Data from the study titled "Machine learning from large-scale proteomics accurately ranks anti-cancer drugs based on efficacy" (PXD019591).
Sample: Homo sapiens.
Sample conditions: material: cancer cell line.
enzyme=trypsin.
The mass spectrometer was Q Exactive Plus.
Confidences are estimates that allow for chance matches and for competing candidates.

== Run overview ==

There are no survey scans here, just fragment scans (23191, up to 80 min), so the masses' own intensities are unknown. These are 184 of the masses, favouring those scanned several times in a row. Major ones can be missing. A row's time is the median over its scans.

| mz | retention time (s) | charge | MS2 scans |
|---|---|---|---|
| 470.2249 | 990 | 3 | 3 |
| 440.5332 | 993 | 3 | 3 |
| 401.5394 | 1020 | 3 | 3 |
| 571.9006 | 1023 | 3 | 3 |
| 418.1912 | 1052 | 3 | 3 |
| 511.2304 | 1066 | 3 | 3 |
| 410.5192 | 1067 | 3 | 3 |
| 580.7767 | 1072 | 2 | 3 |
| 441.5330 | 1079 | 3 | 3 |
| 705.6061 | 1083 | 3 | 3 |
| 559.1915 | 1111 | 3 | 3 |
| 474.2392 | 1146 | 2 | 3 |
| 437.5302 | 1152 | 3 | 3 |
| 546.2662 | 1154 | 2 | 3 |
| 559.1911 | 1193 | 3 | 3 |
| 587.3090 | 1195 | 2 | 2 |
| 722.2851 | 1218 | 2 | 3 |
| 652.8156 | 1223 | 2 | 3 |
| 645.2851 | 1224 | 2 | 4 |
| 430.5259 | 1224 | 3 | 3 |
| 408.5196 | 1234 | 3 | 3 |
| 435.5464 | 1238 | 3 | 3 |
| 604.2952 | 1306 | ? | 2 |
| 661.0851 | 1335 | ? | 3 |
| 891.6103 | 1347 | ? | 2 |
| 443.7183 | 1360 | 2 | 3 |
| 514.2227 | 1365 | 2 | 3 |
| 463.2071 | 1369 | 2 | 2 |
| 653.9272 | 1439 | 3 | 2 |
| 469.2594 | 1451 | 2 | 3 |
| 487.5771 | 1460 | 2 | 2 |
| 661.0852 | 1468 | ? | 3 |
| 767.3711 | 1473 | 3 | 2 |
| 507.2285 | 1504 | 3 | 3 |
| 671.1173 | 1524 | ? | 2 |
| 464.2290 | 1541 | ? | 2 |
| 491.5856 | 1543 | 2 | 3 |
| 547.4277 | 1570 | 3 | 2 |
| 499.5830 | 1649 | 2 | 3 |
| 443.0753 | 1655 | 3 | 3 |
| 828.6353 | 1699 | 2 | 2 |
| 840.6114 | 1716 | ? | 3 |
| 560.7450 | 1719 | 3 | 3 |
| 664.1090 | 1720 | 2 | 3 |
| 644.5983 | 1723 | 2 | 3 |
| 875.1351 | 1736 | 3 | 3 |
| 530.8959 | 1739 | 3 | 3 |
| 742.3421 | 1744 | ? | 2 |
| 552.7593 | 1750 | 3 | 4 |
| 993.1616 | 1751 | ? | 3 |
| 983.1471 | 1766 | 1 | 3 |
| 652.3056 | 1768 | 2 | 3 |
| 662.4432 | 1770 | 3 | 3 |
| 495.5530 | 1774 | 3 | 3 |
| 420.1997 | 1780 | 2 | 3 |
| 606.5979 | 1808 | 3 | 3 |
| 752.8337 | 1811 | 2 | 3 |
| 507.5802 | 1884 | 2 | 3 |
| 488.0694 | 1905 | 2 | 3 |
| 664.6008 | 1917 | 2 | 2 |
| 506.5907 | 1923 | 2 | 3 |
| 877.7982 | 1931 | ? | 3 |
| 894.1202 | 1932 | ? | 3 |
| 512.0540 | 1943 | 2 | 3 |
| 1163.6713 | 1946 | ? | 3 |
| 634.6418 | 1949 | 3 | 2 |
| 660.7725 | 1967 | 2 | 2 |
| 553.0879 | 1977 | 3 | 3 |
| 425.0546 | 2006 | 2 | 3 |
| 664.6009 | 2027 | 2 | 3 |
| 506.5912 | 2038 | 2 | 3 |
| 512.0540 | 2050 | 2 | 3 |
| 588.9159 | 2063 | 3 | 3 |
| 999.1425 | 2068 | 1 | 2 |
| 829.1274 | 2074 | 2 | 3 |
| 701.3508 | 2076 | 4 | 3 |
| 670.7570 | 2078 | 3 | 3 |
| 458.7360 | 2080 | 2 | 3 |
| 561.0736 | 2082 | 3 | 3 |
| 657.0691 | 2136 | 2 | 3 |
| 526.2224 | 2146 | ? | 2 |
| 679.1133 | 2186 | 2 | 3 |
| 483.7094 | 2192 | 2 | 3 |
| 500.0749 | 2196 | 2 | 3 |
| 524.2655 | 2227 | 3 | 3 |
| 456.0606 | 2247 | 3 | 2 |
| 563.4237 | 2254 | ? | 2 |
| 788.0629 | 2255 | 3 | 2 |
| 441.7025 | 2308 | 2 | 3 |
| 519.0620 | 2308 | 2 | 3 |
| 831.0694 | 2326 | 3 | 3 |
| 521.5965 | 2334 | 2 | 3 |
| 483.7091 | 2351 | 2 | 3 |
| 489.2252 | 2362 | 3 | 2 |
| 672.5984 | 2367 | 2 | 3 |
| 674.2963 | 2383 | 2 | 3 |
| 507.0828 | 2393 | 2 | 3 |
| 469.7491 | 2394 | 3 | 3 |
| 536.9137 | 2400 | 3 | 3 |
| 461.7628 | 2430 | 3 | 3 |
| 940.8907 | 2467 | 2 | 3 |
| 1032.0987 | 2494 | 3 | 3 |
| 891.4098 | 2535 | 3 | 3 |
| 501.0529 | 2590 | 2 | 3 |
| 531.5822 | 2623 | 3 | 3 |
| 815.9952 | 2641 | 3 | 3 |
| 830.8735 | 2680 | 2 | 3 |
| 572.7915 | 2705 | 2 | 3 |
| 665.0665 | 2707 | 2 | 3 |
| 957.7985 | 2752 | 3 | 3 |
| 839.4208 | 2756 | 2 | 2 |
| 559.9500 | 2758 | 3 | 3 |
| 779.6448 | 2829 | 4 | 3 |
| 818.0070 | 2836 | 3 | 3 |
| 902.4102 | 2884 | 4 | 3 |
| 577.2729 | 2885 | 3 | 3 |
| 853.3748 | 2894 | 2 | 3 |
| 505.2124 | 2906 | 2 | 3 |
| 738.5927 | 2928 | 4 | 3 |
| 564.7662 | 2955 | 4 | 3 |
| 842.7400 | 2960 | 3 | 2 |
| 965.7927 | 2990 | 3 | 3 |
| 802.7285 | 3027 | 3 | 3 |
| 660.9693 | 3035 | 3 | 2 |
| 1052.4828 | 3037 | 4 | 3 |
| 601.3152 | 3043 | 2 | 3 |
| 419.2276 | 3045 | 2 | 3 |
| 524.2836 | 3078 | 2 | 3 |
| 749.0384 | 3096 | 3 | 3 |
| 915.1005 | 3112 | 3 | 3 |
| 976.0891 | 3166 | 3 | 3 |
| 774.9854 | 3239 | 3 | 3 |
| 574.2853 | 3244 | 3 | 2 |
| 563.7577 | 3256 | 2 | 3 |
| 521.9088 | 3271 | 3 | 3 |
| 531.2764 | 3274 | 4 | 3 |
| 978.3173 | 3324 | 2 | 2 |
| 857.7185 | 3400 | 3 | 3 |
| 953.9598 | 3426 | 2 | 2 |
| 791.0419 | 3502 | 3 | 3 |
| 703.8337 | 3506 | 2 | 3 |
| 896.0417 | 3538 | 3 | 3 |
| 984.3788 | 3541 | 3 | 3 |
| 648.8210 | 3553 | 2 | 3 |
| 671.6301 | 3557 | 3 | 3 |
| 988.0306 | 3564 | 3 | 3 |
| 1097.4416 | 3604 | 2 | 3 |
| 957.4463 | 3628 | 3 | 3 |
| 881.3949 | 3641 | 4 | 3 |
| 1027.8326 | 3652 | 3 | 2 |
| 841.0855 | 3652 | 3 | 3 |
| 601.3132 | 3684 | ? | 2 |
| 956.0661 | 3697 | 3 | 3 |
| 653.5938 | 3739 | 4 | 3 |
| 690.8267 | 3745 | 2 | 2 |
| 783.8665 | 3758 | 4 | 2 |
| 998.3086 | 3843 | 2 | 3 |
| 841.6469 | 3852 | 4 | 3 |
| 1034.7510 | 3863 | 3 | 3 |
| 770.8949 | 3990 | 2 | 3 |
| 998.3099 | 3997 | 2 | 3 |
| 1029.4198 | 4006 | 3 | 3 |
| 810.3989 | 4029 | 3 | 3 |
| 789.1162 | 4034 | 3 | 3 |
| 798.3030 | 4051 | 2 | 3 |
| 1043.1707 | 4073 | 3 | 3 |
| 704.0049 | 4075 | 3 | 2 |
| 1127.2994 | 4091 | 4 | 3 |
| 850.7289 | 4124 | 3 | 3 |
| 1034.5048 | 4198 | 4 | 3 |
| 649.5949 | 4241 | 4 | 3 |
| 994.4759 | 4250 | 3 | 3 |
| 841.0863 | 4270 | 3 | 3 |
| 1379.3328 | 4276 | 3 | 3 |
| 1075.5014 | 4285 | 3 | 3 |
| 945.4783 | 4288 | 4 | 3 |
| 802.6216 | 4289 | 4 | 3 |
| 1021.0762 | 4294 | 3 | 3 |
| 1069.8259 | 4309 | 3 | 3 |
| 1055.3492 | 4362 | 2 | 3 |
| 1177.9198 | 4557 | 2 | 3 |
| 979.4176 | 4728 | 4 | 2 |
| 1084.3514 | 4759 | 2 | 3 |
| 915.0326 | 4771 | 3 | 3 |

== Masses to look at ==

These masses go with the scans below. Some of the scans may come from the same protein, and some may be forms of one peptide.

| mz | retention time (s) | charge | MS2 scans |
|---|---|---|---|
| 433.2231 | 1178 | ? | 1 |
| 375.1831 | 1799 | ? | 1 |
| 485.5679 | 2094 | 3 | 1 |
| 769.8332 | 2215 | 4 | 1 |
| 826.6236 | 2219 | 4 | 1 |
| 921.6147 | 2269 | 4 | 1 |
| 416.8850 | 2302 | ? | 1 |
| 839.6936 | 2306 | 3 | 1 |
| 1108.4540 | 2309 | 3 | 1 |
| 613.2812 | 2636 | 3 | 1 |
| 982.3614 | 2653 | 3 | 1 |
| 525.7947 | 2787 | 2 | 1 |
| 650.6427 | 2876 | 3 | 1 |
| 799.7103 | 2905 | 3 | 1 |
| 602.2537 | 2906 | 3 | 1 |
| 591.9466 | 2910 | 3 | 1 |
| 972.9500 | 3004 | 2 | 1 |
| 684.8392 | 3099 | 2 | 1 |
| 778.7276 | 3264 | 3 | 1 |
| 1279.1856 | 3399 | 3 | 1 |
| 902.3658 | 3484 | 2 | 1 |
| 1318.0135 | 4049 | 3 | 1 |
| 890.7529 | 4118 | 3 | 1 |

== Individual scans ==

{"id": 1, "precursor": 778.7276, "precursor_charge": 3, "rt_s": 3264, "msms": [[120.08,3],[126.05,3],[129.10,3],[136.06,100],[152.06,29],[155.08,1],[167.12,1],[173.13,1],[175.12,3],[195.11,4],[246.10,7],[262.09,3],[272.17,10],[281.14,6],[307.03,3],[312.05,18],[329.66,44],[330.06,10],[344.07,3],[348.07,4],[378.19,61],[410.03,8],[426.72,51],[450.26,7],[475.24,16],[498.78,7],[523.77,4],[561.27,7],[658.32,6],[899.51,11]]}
Matched peaks: 899.51 = y9-H3PO4; 272.17 = y2; 561.27 = b6; 450.26 = y9-H3PO4 2+; 498.78 = y10-H3PO4 2+; 658.32 = b7; 175.12 = y1
Peptide: DPGPPPPPPPPPPPPPPPGLS(+79.97)PR (0.85) or anything else (0.15)
From: Homeobox protein Hox-B4 (HOXB4, P17483)

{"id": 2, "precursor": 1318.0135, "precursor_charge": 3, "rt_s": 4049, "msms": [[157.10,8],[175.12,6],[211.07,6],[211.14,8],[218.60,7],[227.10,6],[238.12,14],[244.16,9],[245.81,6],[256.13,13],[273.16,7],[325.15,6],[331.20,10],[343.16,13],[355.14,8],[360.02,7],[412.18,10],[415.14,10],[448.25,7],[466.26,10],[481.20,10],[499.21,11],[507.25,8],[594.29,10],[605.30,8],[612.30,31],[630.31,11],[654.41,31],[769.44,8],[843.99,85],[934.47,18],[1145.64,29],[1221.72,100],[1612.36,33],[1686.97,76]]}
Matched peaks: 1221.72 = y12; 843.99 = y17 2+; 1686.97 = y17; 612.30 = b7-H2O; 654.41 = y6; 238.12 = b3-H2O; 343.16 = b4; 256.13 = b3; 499.21 = b6-H2O; 630.31 = b7; 412.18 = b5-H2O; 466.26 = PPASL internal; 331.20 = y3; 244.16 = y2; 605.30 = PPGPQQ internal; 211.14 = LP internal; 157.10 = a2; 325.15 = b4-H2O
Peptide: SPASSSLPAFLPTTHS(+79.97)PPGPQQPPASLPGLTAQPLLSPK (0.45) or SPASSSLPAFLPT(+79.97)THSPPGPQQPPASLPGLTAQPLLSPK (0.05) or SPASSSLPAFLPTT(+79.97)HSPPGPQQPPASLPGLTAQPLLSPK (0.05) or anything else (0.45)
Localization is not certain.
From: Tensin-1 (TNS1, Q9HBL0), if the peptide is right

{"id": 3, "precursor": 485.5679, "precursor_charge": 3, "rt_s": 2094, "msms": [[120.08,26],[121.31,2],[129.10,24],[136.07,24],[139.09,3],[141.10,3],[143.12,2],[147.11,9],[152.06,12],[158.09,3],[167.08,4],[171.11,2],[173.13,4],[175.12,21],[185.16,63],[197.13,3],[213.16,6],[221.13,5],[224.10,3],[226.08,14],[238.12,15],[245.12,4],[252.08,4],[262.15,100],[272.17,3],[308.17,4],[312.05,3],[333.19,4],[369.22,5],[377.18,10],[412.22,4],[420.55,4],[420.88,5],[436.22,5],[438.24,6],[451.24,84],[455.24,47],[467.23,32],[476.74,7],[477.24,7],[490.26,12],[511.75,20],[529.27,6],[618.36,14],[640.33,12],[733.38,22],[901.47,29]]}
Matched peaks: 262.15 = y2; 451.24 = y8 2+; 185.16 = a2; 901.47 = y8; 733.38 = y6; 175.12 = y1; 618.36 = y5; 640.33 = PADKLD internal; 490.26 = y4; 377.18 = y3; 529.27 = y10-H3PO4 2+; 213.16 = b2; 245.12 = y2-NH3; 412.22 = PADK internal; 158.09 = y1-NH3
Peptide: VLSSS(+79.97)PADKLDSR (0.65) or VLSS(+79.97)SPADKLDSR (0.30) or VLS(+79.97)SSPADKLDSR (0.05)
Localization is not certain.
From: Pumilio homolog 2 (PUM2, Q8TB72)

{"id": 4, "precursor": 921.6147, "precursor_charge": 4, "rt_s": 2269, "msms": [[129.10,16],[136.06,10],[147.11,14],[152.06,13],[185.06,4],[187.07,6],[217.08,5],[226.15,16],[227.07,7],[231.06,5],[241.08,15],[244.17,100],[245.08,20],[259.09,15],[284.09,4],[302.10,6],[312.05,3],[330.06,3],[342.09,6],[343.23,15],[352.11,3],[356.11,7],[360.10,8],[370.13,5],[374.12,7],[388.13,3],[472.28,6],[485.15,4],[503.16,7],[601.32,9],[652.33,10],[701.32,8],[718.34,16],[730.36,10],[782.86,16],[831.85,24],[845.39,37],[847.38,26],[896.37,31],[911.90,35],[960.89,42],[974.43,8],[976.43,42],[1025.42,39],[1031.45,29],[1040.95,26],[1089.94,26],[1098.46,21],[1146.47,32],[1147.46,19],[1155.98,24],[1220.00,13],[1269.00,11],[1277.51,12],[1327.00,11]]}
Matched peaks: 244.17 = y2; 960.89 = b16 2+; 976.43 = b17-H3PO4 2+; 1025.42 = b17 2+; 845.39 = y7; 911.90 = b16-H3PO4 2+; 1146.47 = y10; 896.37 = b15 2+; 1031.45 = y9; 1040.95 = b18-H3PO4 2+; 1089.94 = b18 2+; 847.38 = b15-H3PO4 2+; 1155.98 = b20-H3PO4 2+; 831.85 = b14 2+; 1098.46 = b19-H3PO4 2+; 245.08 = ED internal; 1147.46 = b19 2+; 718.34 = b13-H3PO4 2+; 129.10 = y1-H2O; 226.15 = y2-H2O; 782.86 = b14-H3PO4 2+; 343.23 = y3; 241.08 = EE-H2O internal; 259.09 = EE internal; 147.11 = y1; 1327.00 = b22 2+; 730.36 = y6; 601.32 = y5; 360.10 = EDD internal; 974.43 = y8; 356.11 = EED-H2O internal; 503.16 = EEED internal; 374.12 = EED internal; 227.07 = ED-H2O internal; 472.28 = y4; 302.10 = EDG internal; 342.09 = EDD-H2O internal; 187.07 = GE internal; 231.06 = DD internal; 370.13 = EEE-H2O internal; 217.08 = SE internal; 284.09 = EDG-H2O internal; 388.13 = EEE internal
Peptide: KGPPT(+79.97)QELDRDSEEEEEEDDEDGEDEEEVPK (0.55) or KGPPTQELDRDS(+79.97)EEEEEEDDEDGEDEEEVPK (0.45)
Localization is not certain.
From: Genetic suppressor element 1 (GSE1, Q14687)

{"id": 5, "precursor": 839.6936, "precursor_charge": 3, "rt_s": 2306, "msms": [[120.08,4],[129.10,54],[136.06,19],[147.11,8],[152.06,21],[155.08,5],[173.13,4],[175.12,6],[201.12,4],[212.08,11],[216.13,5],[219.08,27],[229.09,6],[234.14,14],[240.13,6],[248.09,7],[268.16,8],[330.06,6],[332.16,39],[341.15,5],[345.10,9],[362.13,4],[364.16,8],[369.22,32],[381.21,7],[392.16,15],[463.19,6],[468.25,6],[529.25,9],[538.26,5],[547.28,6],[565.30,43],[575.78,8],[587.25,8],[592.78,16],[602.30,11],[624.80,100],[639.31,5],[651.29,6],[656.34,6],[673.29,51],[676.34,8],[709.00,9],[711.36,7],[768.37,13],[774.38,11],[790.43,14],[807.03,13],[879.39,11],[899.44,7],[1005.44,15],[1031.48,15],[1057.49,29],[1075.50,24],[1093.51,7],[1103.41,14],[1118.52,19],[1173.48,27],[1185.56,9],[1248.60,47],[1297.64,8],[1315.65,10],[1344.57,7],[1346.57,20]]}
Matched peaks: 129.10 = y1-H2O; 565.30 = y5; 1173.48 = y10; 1075.50 = y10-H3PO4; 1118.52 = b11-H3PO4; 1005.44 = b10-H3PO4; 392.16 = b4-H3PO4; 234.14 = y2; 1103.41 = b10; 807.03 = precursor-H3PO4 3+; 602.30 = y11-H3PO4 2+; 709.00 = y19 3+; 147.11 = y1; 587.25 = y10 2+; 381.21 = y3; 1344.57 = b12; 651.29 = y11 2+; 547.28 = y5-H2O; 463.19 = b5-H3PO4; 468.25 = y4; 538.26 = y10-H3PO4 2+; 341.15 = PNE internal; 216.13 = y2-H2O; 120.08 = immonium F
Peptide: (-17.03)-QNS(+79.97)PAGNKENIKPNETS(+79.97)PSFSK (0.70) or (-17.03)-QNS(+79.97)PAGNKENIKPNET(+79.97)SPSFSK (0.15)
Localization is not certain.
From: Ataxin-2 (ATXN2, Q99700)

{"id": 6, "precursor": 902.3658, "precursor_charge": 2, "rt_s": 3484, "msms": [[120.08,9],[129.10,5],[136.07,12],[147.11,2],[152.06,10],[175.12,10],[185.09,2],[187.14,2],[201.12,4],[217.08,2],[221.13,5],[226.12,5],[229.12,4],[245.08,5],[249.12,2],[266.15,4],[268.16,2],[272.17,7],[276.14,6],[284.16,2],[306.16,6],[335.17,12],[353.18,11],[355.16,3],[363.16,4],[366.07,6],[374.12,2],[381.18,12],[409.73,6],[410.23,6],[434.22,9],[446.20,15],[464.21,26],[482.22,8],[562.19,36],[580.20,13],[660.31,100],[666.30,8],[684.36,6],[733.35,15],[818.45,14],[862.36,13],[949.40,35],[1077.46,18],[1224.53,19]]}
Matched peaks: 660.31 = y5; 562.19 = b5-H2O; 949.40 = y8; 464.21 = TFQS internal; 1224.53 = y10; 1077.46 = y9; 580.20 = b5; 862.36 = y7; 381.18 = b4-H3PO4; 175.12 = y1; 120.08 = immonium F; 434.22 = y3; 482.22 = b5-H3PO4; 306.16 = y2; 276.14 = FQ internal; 366.07 = b3; 221.13 = TF-CO internal; 363.16 = FQS internal; 355.16 = PEQ internal; 249.12 = TF internal
Peptide: (-17.03)-QSS(+79.97)LTFQSSDPEQMR (0.70) or (-17.03)-QS(+79.97)SLTFQSSDPEQMR (0.25)
Localization is not certain.
From: Cordon-bleu protein-like 1 (COBLL1, Q53SF7)

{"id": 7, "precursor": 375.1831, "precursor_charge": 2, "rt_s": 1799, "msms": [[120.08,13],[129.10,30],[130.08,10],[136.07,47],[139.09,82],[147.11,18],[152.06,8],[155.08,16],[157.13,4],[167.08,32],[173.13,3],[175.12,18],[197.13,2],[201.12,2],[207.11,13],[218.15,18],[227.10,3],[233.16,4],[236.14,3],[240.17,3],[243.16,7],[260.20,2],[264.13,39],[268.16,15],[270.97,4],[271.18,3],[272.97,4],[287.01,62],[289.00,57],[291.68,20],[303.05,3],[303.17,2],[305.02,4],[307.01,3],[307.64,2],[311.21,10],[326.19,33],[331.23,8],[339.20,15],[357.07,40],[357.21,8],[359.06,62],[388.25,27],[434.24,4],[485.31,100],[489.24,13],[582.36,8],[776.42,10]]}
Matched peaks: 485.31 = y5; 264.13 = b3-H3PO4; 326.19 = precursor-H3PO4 2+; 167.08 = b2-H3PO4; 129.10 = y1-H2O; 388.25 = y4; 291.68 = y6 2+; 218.15 = y2; 147.11 = y1; 339.20 = PGLA internal; 268.16 = PGL internal; 130.08 = y1-NH3; 582.36 = y6; 331.23 = y3; 243.16 = y5 2+; 434.24 = b5-H3PO4; 201.12 = y2-NH3
Peptide: S(+79.97)PPGLAK (0.99)
From: Tensin-1 (TNS1, Q9HBL0)

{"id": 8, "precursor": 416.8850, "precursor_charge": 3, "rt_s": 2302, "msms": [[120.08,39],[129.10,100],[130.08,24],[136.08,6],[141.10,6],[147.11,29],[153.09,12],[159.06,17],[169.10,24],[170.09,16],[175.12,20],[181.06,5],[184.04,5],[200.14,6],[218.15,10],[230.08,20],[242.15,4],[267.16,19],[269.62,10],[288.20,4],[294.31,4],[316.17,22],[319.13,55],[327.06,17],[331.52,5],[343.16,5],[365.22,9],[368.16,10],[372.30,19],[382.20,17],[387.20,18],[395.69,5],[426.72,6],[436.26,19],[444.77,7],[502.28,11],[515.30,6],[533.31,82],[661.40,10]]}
Matched peaks: 129.10 = y1-H2O; 533.31 = y5; 120.08 = immonium F; 147.11 = y1; 316.17 = PAF internal; 436.26 = y4; 267.16 = y5 2+; 387.20 = PAFA internal; 502.28 = y9 2+; 661.40 = y6; 218.15 = y2; 365.22 = y3; 444.77 = y8 2+; 200.14 = y2-H2O; 343.16 = DNL internal
Peptide: NMDNLKPAFAK (0.99)
From: Hemoglobin subunit epsilon (HBE1, P02100) (or a close relative)

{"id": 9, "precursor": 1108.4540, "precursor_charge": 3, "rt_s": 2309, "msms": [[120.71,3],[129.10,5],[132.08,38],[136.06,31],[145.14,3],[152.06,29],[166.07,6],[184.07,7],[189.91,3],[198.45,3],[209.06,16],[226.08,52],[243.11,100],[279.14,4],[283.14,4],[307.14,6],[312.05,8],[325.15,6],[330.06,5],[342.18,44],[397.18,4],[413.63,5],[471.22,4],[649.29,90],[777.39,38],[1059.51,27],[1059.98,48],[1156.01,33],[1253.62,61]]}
Matched peaks: 243.11 = b2; 649.29 = y6; 1253.62 = y11; 226.08 = b2-NH3; 342.18 = b3; 777.39 = y7; 1156.01 = y21-H3PO4 2+; 325.15 = b3-NH3; 471.22 = b4; 397.18 = PGQN internal; 283.14 = PGQ internal
Peptide: NQVEEDAEDS(+79.97)GEADDEEKPEIHKPGQNSF (0.90)
From: WD repeat and HMG-box DNA-binding protein 1 (WDHD1, O75717)

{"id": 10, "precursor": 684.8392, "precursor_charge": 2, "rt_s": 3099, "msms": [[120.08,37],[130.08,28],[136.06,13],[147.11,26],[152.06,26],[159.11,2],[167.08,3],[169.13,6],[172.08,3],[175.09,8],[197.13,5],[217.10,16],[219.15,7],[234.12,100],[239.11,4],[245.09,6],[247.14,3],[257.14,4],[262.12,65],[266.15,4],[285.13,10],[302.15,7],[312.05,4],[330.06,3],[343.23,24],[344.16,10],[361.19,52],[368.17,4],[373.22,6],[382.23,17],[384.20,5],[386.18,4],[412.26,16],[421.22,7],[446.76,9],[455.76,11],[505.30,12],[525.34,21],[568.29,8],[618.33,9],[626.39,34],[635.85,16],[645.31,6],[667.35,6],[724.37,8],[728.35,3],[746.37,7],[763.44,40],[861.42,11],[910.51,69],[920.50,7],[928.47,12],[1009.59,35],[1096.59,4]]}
Matched peaks: 234.12 = a2; 910.51 = y8-H3PO4; 262.12 = b2; 361.19 = b3; 763.44 = y7-H3PO4; 120.08 = immonium F; 1009.59 = y9-H3PO4; 626.39 = y6-H3PO4; 147.11 = y1; 343.23 = y3; 525.34 = y5-H3PO4; 382.23 = y7-H3PO4 2+; 635.85 = precursor-H3PO4 2+; 412.26 = y4-H3PO4; 505.30 = y9-H3PO4 2+; 928.47 = b8-H3PO4; 455.76 = y8-H3PO4 2+; 861.42 = y7; 285.13 = FH internal; 344.16 = b3-NH3; 724.37 = y6; 421.22 = b7-H2O 2+; 219.15 = FV-CO internal; 645.31 = b5; 169.13 = PV-CO internal; 245.09 = b2-NH3; 384.20 = VFH internal; 197.13 = PV internal; 386.18 = FHT internal; 239.11 = HT internal; 257.14 = FH-CO internal; 368.17 = FHT-H2O internal; 728.35 = b6-H2O; 247.14 = FV internal
Peptide: NFVFHTLS(+79.97)PVK (0.99)
From: Claspin (CLSPN, Q9HAW4)

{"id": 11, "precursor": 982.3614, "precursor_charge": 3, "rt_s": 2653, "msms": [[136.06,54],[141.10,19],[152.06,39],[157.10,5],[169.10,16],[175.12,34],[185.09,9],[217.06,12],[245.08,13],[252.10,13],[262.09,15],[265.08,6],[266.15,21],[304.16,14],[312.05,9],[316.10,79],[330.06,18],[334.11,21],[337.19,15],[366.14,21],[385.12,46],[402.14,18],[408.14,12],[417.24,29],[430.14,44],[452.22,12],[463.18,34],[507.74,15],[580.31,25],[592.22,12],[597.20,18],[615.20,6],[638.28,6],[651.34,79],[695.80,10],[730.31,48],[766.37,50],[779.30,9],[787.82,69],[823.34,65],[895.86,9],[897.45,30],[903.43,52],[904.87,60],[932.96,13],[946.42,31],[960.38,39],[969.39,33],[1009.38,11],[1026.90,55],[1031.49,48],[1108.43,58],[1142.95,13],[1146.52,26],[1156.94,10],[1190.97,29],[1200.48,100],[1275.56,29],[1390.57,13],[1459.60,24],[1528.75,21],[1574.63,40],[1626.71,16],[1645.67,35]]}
Matched peaks: 1200.48 = y20-H3PO4 2+; 651.34 = y5; 316.10 = b3-H2O; 787.82 = y13-H3PO4 2+; 823.34 = y14-H3PO4 2+; 904.87 = y15-H3PO4 2+; 1108.43 = y18-H3PO4 2+; 1026.90 = y17-H3PO4 2+; 903.43 = y7; 766.37 = y6; 1031.49 = y8; 730.31 = y12-H3PO4 2+; 430.14 = b4-H2O; 1574.63 = y13-H3PO4; 1645.67 = y14-H3PO4; 463.18 = PSYD internal; 175.12 = y1; 969.39 = y16-H3PO4 2+; 1275.56 = y10; 417.24 = y3; 1146.52 = y9; 580.31 = y4; 1459.60 = y12-H3PO4; 334.11 = b3; 262.09 = M(+15.99)N internal; 507.74 = y8-NH3 2+; 304.16 = y2; 245.08 = DE internal; 1390.57 = y11; 452.22 = y7 2+; 408.14 = YDE internal; 592.22 = PSYDE internal; 1009.38 = y16-H2O 2+; 695.80 = y11 2+; 185.09 = PS internal; 779.30 = y12 2+; 615.20 = b6-NH3; 638.28 = y10 2+; 157.10 = PS-CO internal
Peptide: EGM(+15.99)NPSYDEYADS(+79.97)DEDQHDAYLER (0.99)
From: FACT complex subunit SSRP1 (SSRP1, Q08945)

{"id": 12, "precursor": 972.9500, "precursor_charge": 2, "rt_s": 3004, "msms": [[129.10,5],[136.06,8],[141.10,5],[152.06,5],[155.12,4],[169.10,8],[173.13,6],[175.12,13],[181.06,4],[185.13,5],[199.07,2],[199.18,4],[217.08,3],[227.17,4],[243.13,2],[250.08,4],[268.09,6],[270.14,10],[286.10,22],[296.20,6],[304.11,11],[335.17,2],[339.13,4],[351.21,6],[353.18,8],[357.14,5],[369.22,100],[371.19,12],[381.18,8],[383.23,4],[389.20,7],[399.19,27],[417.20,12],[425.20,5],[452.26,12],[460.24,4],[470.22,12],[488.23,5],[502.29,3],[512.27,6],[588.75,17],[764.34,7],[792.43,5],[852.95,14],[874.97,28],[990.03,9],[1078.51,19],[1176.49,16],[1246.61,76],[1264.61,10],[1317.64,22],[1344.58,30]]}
Matched peaks: 369.22 = y3; 1246.61 = y12-H3PO4; 1344.58 = y12; 399.19 = b4-H2O; 286.10 = b3-H2O; 1317.64 = y13-H3PO4; 1078.51 = y10-H3PO4; 588.75 = y10 2+; 1176.49 = y10; 175.12 = y1; 417.20 = b4; 452.26 = y4-H3PO4; 304.11 = b3; 169.10 = AP internal; 764.34 = y6; 389.20 = a4; 512.27 = b5-H2O; 351.21 = y3-H2O; 141.10 = AP-CO internal; 185.13 = IA internal; 227.17 = II internal; 199.18 = II-CO internal; 217.08 = b2; 199.07 = b2-H2O
Peptide: ESSIIAPAPAEDVDT(+79.97)PPR (0.99)
From: Histone-lysine N-methyltransferase EZH2 (EZH2, Q15910)

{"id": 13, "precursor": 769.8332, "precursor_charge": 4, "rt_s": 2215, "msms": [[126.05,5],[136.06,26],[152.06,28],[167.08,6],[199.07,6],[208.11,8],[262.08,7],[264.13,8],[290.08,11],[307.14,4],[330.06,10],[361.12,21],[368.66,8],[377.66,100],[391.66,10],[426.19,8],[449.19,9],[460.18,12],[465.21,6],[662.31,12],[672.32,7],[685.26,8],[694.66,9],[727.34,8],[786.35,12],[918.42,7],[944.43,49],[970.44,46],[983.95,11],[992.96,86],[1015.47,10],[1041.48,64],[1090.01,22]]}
Matched peaks: 992.96 = y18 2+; 1041.48 = y19 2+; 944.43 = y17 2+; 970.44 = y9; 1090.01 = y20 2+; 361.12 = b3; 786.35 = y7; 460.18 = b4; 662.31 = y18 3+; 290.08 = b2; 983.95 = y18-H2O 2+; 694.66 = y19 3+; 262.08 = a2; 465.21 = y4; 307.14 = y2
Peptide: C(+57.02)EAVSSS(+79.97)PPPPPC(+57.02)AQNPLHPSPSHSAC(+57.02)K (0.60) or C(+57.02)EAVSS(+79.97)SPPPPPC(+57.02)AQNPLHPSPSHSAC(+57.02)K (0.15) or C(+57.02)EAVS(+79.97)SSPPPPPC(+57.02)AQNPLHPSPSHSAC(+57.02)K (0.10)
Localization is not certain.
From: Homeobox protein Hox-B4 (HOXB4, P17483)

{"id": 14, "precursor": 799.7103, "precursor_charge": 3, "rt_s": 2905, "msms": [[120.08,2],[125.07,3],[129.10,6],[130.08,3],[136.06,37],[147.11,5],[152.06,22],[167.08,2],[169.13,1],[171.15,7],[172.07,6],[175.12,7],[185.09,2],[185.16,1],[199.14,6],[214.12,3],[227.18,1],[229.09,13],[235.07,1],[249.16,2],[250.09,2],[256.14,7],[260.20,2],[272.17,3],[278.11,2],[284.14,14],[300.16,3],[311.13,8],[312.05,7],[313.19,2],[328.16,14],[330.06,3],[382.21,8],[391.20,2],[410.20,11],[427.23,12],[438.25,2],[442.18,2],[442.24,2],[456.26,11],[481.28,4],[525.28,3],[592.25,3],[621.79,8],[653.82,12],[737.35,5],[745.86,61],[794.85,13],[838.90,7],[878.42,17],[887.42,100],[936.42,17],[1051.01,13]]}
Matched peaks: 887.42 = y16-H3PO4 2+; 745.86 = y14-H3PO4 2+; 936.42 = y16 2+; 328.16 = VNGG internal; 284.14 = PW internal; 794.85 = y14 2+; 1051.01 = y20-H3PO4 2+; 229.09 = NGG internal; 653.82 = y12-H3PO4 2+; 427.23 = b5; 456.26 = y4; 410.20 = b5-NH3; 175.12 = y1; 171.15 = a2; 256.14 = PW-CO internal; 838.90 = y15-H3PO4 2+; 199.14 = b2; 172.07 = NG internal; 214.12 = VN internal; 525.28 = y10-H3PO4 2+; 438.25 = y4-H2O; 167.08 = PS-H2O internal; 442.24 = y8 2+; 442.18 = PSPC(+57.02) internal; 313.19 = b3; 185.09 = PS internal
Peptide: VVNGGVPWPSPC(+57.02)PS(+79.97)PSSRPPSR (0.90)
From: Ataxin-2 (ATXN2, Q99700)

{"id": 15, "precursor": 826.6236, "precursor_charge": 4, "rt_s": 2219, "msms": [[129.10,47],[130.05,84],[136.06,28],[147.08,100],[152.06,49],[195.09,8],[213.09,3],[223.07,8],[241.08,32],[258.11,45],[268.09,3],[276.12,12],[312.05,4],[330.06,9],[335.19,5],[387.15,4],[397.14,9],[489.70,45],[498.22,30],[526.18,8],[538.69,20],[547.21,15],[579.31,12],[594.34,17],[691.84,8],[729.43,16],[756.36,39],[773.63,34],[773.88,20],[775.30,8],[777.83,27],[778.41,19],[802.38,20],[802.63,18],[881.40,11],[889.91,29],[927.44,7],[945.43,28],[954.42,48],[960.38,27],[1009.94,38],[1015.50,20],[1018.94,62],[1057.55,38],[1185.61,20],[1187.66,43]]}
Matched peaks: nothing assigned
Peptide: none found

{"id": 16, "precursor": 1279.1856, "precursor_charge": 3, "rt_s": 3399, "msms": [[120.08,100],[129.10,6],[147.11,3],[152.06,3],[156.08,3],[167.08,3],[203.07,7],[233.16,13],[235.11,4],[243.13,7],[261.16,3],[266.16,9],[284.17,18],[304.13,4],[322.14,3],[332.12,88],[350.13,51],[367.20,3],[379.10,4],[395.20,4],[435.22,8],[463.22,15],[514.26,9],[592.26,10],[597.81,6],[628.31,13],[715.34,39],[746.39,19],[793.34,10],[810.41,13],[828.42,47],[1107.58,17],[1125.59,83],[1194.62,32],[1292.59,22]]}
Matched peaks: 120.08 = immonium F; 332.12 = b3-H2O; 1125.59 = y10; 350.13 = b3; 828.42 = y7; 715.34 = y6; 1194.62 = y11-H3PO4; 1292.59 = y11; 746.39 = y14-H3PO4 2+; 284.17 = y2; 1107.58 = y10-H2O; 463.22 = b4; 628.31 = y5; 233.16 = FI-CO internal; 810.41 = y7-H2O; 592.26 = b5; 793.34 = b7; 514.26 = y4; 266.16 = y2-H2O; 435.22 = a4; 243.13 = IE internal; 203.07 = b2; 129.10 = y1-H2O; 597.81 = y11-H3PO4 2+; 395.20 = y3-H2O; 379.10 = PNS(+79.97) internal; 235.11 = SF internal; 261.16 = FI internal; 322.14 = a3; 147.11 = y1
Peptide: DSFIENSSS(+79.97)NC(+57.02)TSGSSKPNS(+79.97)PSIS(+79.97)PSILSNTEHK (0.25) or DSFIENSS(+79.97)SNC(+57.02)TSGSSKPNS(+79.97)PSIS(+79.97)PSILSNTEHK (0.15) or DSFIENSSS(+79.97)NC(+57.02)TSGSS(+79.97)KPNSPSIS(+79.97)PSILSNTEHK (0.05) or DSFIENSSS(+79.97)NC(+57.02)TS(+79.97)GSSKPNSPSIS(+79.97)PSILSNTEHK (0.05) or anything else (0.50)
Localization is not certain.
From: Ataxin-2 (ATXN2, Q99700), if the peptide is right

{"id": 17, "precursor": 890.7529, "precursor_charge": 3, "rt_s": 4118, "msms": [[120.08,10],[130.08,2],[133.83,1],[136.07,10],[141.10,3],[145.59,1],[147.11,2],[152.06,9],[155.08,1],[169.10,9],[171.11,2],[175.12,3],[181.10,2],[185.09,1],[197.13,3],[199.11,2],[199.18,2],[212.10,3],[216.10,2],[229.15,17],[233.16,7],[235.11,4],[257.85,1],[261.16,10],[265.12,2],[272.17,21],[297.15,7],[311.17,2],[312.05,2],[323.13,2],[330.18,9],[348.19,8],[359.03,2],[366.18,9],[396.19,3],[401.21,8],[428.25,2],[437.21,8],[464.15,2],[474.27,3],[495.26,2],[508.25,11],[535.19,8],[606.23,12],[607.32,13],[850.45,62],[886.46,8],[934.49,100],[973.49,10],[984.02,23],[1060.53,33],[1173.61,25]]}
Matched peaks: 934.49 = y17 2+; 850.45 = y15 2+; 1060.53 = y9; 1173.61 = y10; 984.02 = y18 2+; 272.17 = y2; 606.23 = b6-H3PO4; 973.49 = y8; 535.19 = b5-H3PO4; 886.46 = y7; 401.21 = y3; 297.15 = b3-H3PO4; 175.12 = y1; 197.13 = VP internal; 199.11 = PT internal; 171.11 = AV internal; 464.15 = b4-H3PO4; 216.10 = SQ internal; 181.10 = PT-H2O internal
Peptide: S(+79.97)VQS(+79.97)AAVPAPTSQLLSSLEKDEPR (0.99)
From: Msx2-interacting protein (SPEN, Q96T58)

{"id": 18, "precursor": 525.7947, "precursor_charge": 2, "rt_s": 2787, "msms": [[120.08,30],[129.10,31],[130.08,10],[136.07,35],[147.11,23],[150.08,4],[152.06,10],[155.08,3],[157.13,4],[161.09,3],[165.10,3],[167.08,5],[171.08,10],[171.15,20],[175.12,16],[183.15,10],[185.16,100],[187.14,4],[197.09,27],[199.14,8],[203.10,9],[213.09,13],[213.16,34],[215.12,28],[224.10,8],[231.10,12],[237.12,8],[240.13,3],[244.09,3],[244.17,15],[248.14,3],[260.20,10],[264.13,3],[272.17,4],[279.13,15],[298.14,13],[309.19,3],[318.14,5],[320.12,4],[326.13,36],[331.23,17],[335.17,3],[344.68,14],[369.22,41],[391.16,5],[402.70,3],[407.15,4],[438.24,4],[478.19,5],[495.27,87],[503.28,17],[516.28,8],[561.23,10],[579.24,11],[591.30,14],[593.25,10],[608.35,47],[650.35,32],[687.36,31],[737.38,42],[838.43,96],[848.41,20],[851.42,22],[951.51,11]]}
Matched peaks: 185.16 = a2; 838.43 = y8; 737.38 = y7; 213.16 = b2; 650.35 = y6; 129.10 = y1-H2O; 120.08 = immonium F; 147.11 = y1; 503.28 = y5; 331.23 = y3; 951.51 = y9; 260.20 = y2; 130.08 = y1-NH3; 391.16 = FGDA internal; 320.12 = FGD internal; 407.15 = SFGD internal; 244.09 = GDA internal
Peptide: VLTSFGDAIK (0.99)
From: Hemoglobin subunit epsilon (HBE1, P02100) (or a close relative)

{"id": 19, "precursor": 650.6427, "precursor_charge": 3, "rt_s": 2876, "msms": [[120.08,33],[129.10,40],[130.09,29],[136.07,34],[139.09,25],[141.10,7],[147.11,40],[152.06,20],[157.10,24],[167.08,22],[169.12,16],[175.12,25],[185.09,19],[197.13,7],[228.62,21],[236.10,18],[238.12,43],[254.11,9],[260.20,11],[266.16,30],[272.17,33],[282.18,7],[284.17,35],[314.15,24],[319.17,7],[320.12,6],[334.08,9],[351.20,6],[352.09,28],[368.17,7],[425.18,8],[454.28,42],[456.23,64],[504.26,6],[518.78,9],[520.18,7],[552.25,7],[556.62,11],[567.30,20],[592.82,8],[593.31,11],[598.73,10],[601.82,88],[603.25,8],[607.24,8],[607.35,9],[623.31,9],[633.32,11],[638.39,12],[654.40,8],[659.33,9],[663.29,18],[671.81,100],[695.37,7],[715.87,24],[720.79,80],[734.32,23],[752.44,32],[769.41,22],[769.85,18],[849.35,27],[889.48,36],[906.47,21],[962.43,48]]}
Matched peaks: 147.11 = y1; 129.10 = y1-H2O; 284.17 = y2; 120.08 = immonium F; 266.16 = y2-H2O; 130.09 = y1-NH3; 352.09 = b3; 157.10 = a2; 715.87 = y12 2+; 167.08 = b2-H2O; 769.41 = y7; 906.47 = y8; 185.09 = b2; 659.33 = y11 2+; 254.11 = b3-H3PO4; 334.08 = b3-H2O; 425.18 = THDA internal; 654.40 = y6; 520.18 = b5; 282.18 = PAL internal; 504.26 = y9 2+
Peptide: PSS(+79.97)PALYFTHDASLVHK (0.95)
From: TSC22 domain family protein 4 (TSC22D4, Q9Y3Q8)

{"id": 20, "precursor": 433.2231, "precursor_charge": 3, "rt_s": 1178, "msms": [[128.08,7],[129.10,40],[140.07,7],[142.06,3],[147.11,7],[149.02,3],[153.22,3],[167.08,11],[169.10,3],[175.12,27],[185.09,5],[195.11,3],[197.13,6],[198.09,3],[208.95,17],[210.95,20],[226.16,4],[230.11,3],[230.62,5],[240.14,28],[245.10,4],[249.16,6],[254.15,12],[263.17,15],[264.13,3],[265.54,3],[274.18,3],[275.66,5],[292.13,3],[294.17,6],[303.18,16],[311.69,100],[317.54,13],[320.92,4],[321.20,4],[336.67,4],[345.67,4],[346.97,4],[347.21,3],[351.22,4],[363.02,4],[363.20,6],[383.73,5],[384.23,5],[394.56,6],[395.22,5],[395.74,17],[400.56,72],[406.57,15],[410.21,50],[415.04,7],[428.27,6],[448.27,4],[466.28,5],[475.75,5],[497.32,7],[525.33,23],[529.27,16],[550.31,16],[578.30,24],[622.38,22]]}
Matched peaks: 311.69 = y5 2+; 400.56 = precursor-H3PO4 3+; 410.21 = b4-H3PO4; 175.12 = y1; 578.30 = b6-H3PO4; 525.33 = y4; 622.38 = y5; 395.74 = y7 2+; 303.18 = y5-NH3 2+; 263.17 = y4 2+; 167.08 = SP-H2O internal; 428.27 = y3; 363.20 = PAPP internal; 185.09 = SP internal; 448.27 = PPPR internal; 351.22 = PPR internal; 195.11 = PP internal; 347.21 = y6 2+; 169.10 = PA internal
Peptide: RSPS(+79.97)PAPPPRR (0.85) or RS(+79.97)PSPAPPPRR (0.10)
Localization is not certain.
From: Serine/arginine repetitive matrix protein 1 (SRRM1, Q8IYB3)

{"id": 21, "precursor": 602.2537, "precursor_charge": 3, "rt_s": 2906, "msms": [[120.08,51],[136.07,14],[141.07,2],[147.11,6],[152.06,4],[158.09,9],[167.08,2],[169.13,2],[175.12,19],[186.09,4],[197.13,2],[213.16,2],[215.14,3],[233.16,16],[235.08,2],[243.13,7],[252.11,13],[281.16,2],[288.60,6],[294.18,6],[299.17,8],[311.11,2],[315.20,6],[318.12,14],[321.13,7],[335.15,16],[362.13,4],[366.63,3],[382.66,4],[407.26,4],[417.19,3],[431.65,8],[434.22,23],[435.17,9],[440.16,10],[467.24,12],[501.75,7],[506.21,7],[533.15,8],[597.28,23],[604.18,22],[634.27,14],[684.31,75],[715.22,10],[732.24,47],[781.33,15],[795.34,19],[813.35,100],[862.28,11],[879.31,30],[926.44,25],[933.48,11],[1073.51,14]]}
Matched peaks: 813.35 = y6; 684.31 = y5; 120.08 = immonium F; 732.24 = b6; 879.31 = b7; 926.44 = y7; 597.28 = y4; 434.22 = y3; 604.18 = b5; 175.12 = y1; 795.34 = y6-H2O; 335.15 = y2; 781.33 = b7-H3PO4; 318.12 = y2-NH3; 136.07 = immonium Y; 1073.51 = y8; 634.27 = b6-H3PO4; 252.11 = b2; 862.28 = b7-NH3; 715.22 = b6-NH3; 440.16 = b7 2+; 435.17 = b4-H3PO4; 158.09 = y1-NH3; 431.65 = b7-NH3 2+; 533.15 = b4; 321.13 = b3-H3PO4; 506.21 = b5-H3PO4; 243.13 = IE internal; 186.09 = NA internal; 417.19 = y3-NH3; 366.63 = b6 2+; 215.14 = IE-CO internal; 235.08 = b2-NH3
Peptide: NHS(+79.97)NAQFIESYVC(+57.02)R (0.99)
From: Lysine-specific demethylase 5C (KDM5C, P41229)

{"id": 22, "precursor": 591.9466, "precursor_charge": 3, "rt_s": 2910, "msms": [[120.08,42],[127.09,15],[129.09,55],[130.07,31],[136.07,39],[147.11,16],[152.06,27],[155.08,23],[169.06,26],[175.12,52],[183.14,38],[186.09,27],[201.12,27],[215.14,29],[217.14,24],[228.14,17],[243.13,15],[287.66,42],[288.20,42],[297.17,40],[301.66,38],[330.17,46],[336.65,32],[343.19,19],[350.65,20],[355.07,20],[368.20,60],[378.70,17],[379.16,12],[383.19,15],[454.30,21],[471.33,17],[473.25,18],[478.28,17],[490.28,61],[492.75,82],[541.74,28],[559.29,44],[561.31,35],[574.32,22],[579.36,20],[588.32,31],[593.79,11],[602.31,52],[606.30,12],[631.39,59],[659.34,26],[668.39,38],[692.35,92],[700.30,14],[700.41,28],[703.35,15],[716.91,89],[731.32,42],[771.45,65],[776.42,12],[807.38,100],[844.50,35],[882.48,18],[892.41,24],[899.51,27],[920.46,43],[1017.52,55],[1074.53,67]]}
Matched peaks: 807.38 = y7; 692.35 = y6; 492.75 = b10-H3PO4 2+; 1074.53 = y10; 490.28 = y4; 368.20 = b4-H3PO4; 1017.52 = y9; 602.31 = b6-H3PO4; 175.12 = y1; 330.17 = b7-H3PO4 2+; 559.29 = precursor-H3PO4 3+; 920.46 = y8; 120.08 = immonium F; 297.17 = b3-H3PO4; 301.66 = b6-H3PO4 2+; 561.31 = y5; 541.74 = b10 2+; 659.34 = b7-H3PO4; 155.08 = GP internal; 350.65 = b6 2+; 473.25 = y4-NH3; 228.14 = b2; 378.70 = b8-H3PO4 2+; 127.09 = GP-CO internal; 383.19 = GPLD internal; 700.30 = b6; 379.16 = b7 2+; 606.30 = y11 2+; 593.79 = b12-H3PO4 2+
Peptide: RAS(+79.97)APHGPLDMAPFAR (0.99)
From: Sesquipedalian-1 (PHETA1, Q8N4B1)

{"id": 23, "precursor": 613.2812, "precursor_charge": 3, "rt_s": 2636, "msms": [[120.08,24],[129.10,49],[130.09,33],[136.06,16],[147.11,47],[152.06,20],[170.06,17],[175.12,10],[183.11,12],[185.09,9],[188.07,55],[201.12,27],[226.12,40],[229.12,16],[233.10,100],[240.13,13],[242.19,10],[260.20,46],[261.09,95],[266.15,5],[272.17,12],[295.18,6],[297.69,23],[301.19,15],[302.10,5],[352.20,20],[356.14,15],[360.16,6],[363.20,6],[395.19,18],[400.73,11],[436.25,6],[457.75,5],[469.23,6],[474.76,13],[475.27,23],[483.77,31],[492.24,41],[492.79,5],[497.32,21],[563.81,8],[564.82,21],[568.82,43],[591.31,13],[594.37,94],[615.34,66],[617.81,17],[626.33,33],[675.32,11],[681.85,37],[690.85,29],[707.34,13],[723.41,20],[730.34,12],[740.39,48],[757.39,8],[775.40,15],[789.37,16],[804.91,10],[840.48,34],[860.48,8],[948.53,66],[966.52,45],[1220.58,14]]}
Matched peaks: 233.10 = a2; 261.09 = b2; 615.34 = y5; 129.10 = y1-H2O; 740.39 = y14-H3PO4 2+; 147.11 = y1; 260.20 = y2; 966.52 = y9-H3PO4; 568.82 = y11-H3PO4 2+; 840.48 = y7; 626.33 = y12-H3PO4 2+; 130.09 = y1-NH3; 483.77 = y9-H3PO4 2+; 690.85 = y13-H3PO4 2+; 201.12 = EV-CO internal; 617.81 = y11 2+; 229.12 = EV internal; 789.37 = y14 2+; 675.32 = y12 2+; 804.91 = y15-H3PO4 2+; 242.19 = y2-H2O; 469.23 = PEEI internal; 360.16 = b3; 302.10 = EDG internal
Peptide: MEVEDGLGS(+79.97)PKPEEIK (0.99)
From: Mediator of RNA polymerase II transcription subunit 13-like (MED13L, Q71F56)

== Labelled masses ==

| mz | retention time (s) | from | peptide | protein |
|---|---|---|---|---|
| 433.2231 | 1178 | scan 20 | RSPS(+79.97)PAPPPRR (site uncertain) | SRRM1 |
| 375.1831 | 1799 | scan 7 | S(+79.97)PPGLAK | TNS1 |
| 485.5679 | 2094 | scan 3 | VLSSS(+79.97)PADKLDSR (site uncertain) | PUM2 |
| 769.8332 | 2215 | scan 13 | C(+57.02)EAVSSS(+79.97)PPPPPC(+57.02)AQNPLHPSPSHSAC(+57.02)K (site uncertain) | HOXB4 |
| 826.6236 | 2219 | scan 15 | unassigned | - |
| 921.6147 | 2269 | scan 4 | KGPPT(+79.97)QELDRDSEEEEEEDDEDGEDEEEVPK (site uncertain) | GSE1 |
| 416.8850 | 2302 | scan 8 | NMDNLKPAFAK | HBE1 (or a close relative) |
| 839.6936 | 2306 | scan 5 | (-17.03)-QNS(+79.97)PAGNKENIKPNETS(+79.97)PSFSK (site uncertain) | ATXN2 |
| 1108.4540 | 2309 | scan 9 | NQVEEDAEDS(+79.97)GEADDEEKPEIHKPGQNSF | WDHD1 |
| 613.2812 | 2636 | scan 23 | MEVEDGLGS(+79.97)PKPEEIK | MED13L |
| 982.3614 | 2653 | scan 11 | EGM(+15.99)NPSYDEYADS(+79.97)DEDQHDAYLER | SSRP1 |
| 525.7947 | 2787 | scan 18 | VLTSFGDAIK | HBE1 (or a close relative) |
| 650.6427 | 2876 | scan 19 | PSS(+79.97)PALYFTHDASLVHK | TSC22D4 |
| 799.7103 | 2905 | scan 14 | VVNGGVPWPSPC(+57.02)PS(+79.97)PSSRPPSR | ATXN2 |
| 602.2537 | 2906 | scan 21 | NHS(+79.97)NAQFIESYVC(+57.02)R | KDM5C |
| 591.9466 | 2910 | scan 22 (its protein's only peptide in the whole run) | RAS(+79.97)APHGPLDMAPFAR | PHETA1 (rests on one peptide) |
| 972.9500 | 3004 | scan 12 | ESSIIAPAPAEDVDT(+79.97)PPR | EZH2 |
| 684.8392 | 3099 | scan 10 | NFVFHTLS(+79.97)PVK | CLSPN |
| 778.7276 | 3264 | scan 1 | DPGPPPPPPPPPPPPPPPGLS(+79.97)PR | HOXB4 |
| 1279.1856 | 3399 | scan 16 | DSFIENSSS(+79.97)NC(+57.02)TSGSSKPNS(+79.97)PSIS(+79.97)PSILSNTEHK (only a guess) | ATXN2, if the peptide is right |
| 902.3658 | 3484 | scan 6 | (-17.03)-QSS(+79.97)LTFQSSDPEQMR (site uncertain) | COBLL1 |
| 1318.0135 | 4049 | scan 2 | SPASSSLPAFLPTTHS(+79.97)PPGPQQPPASLPGLTAQPLLSPK (only a guess) | TNS1, if the peptide is right |
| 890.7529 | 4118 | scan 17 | S(+79.97)VQS(+79.97)AAVPAPTSQLLSSLEKDEPR | SPEN |

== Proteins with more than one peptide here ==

- Scans 1 and 13: 2 peptides of Homeobox protein Hox-B4 (HOXB4, P17483). These scans cover residues 70-92 and 110-137 of its 251 residues.
- Scans 5 and 14: 2 peptides of Ataxin-2 (ATXN2, Q99700). These scans cover residues 545-566 and 756-777 of its 1313 residues. Scan 16 may belong here too.
- Scans 8 and 18: 2 peptides of Hemoglobin subunit epsilon (HBE1, P02100). These scans cover residues 68-88 of its 147 residues.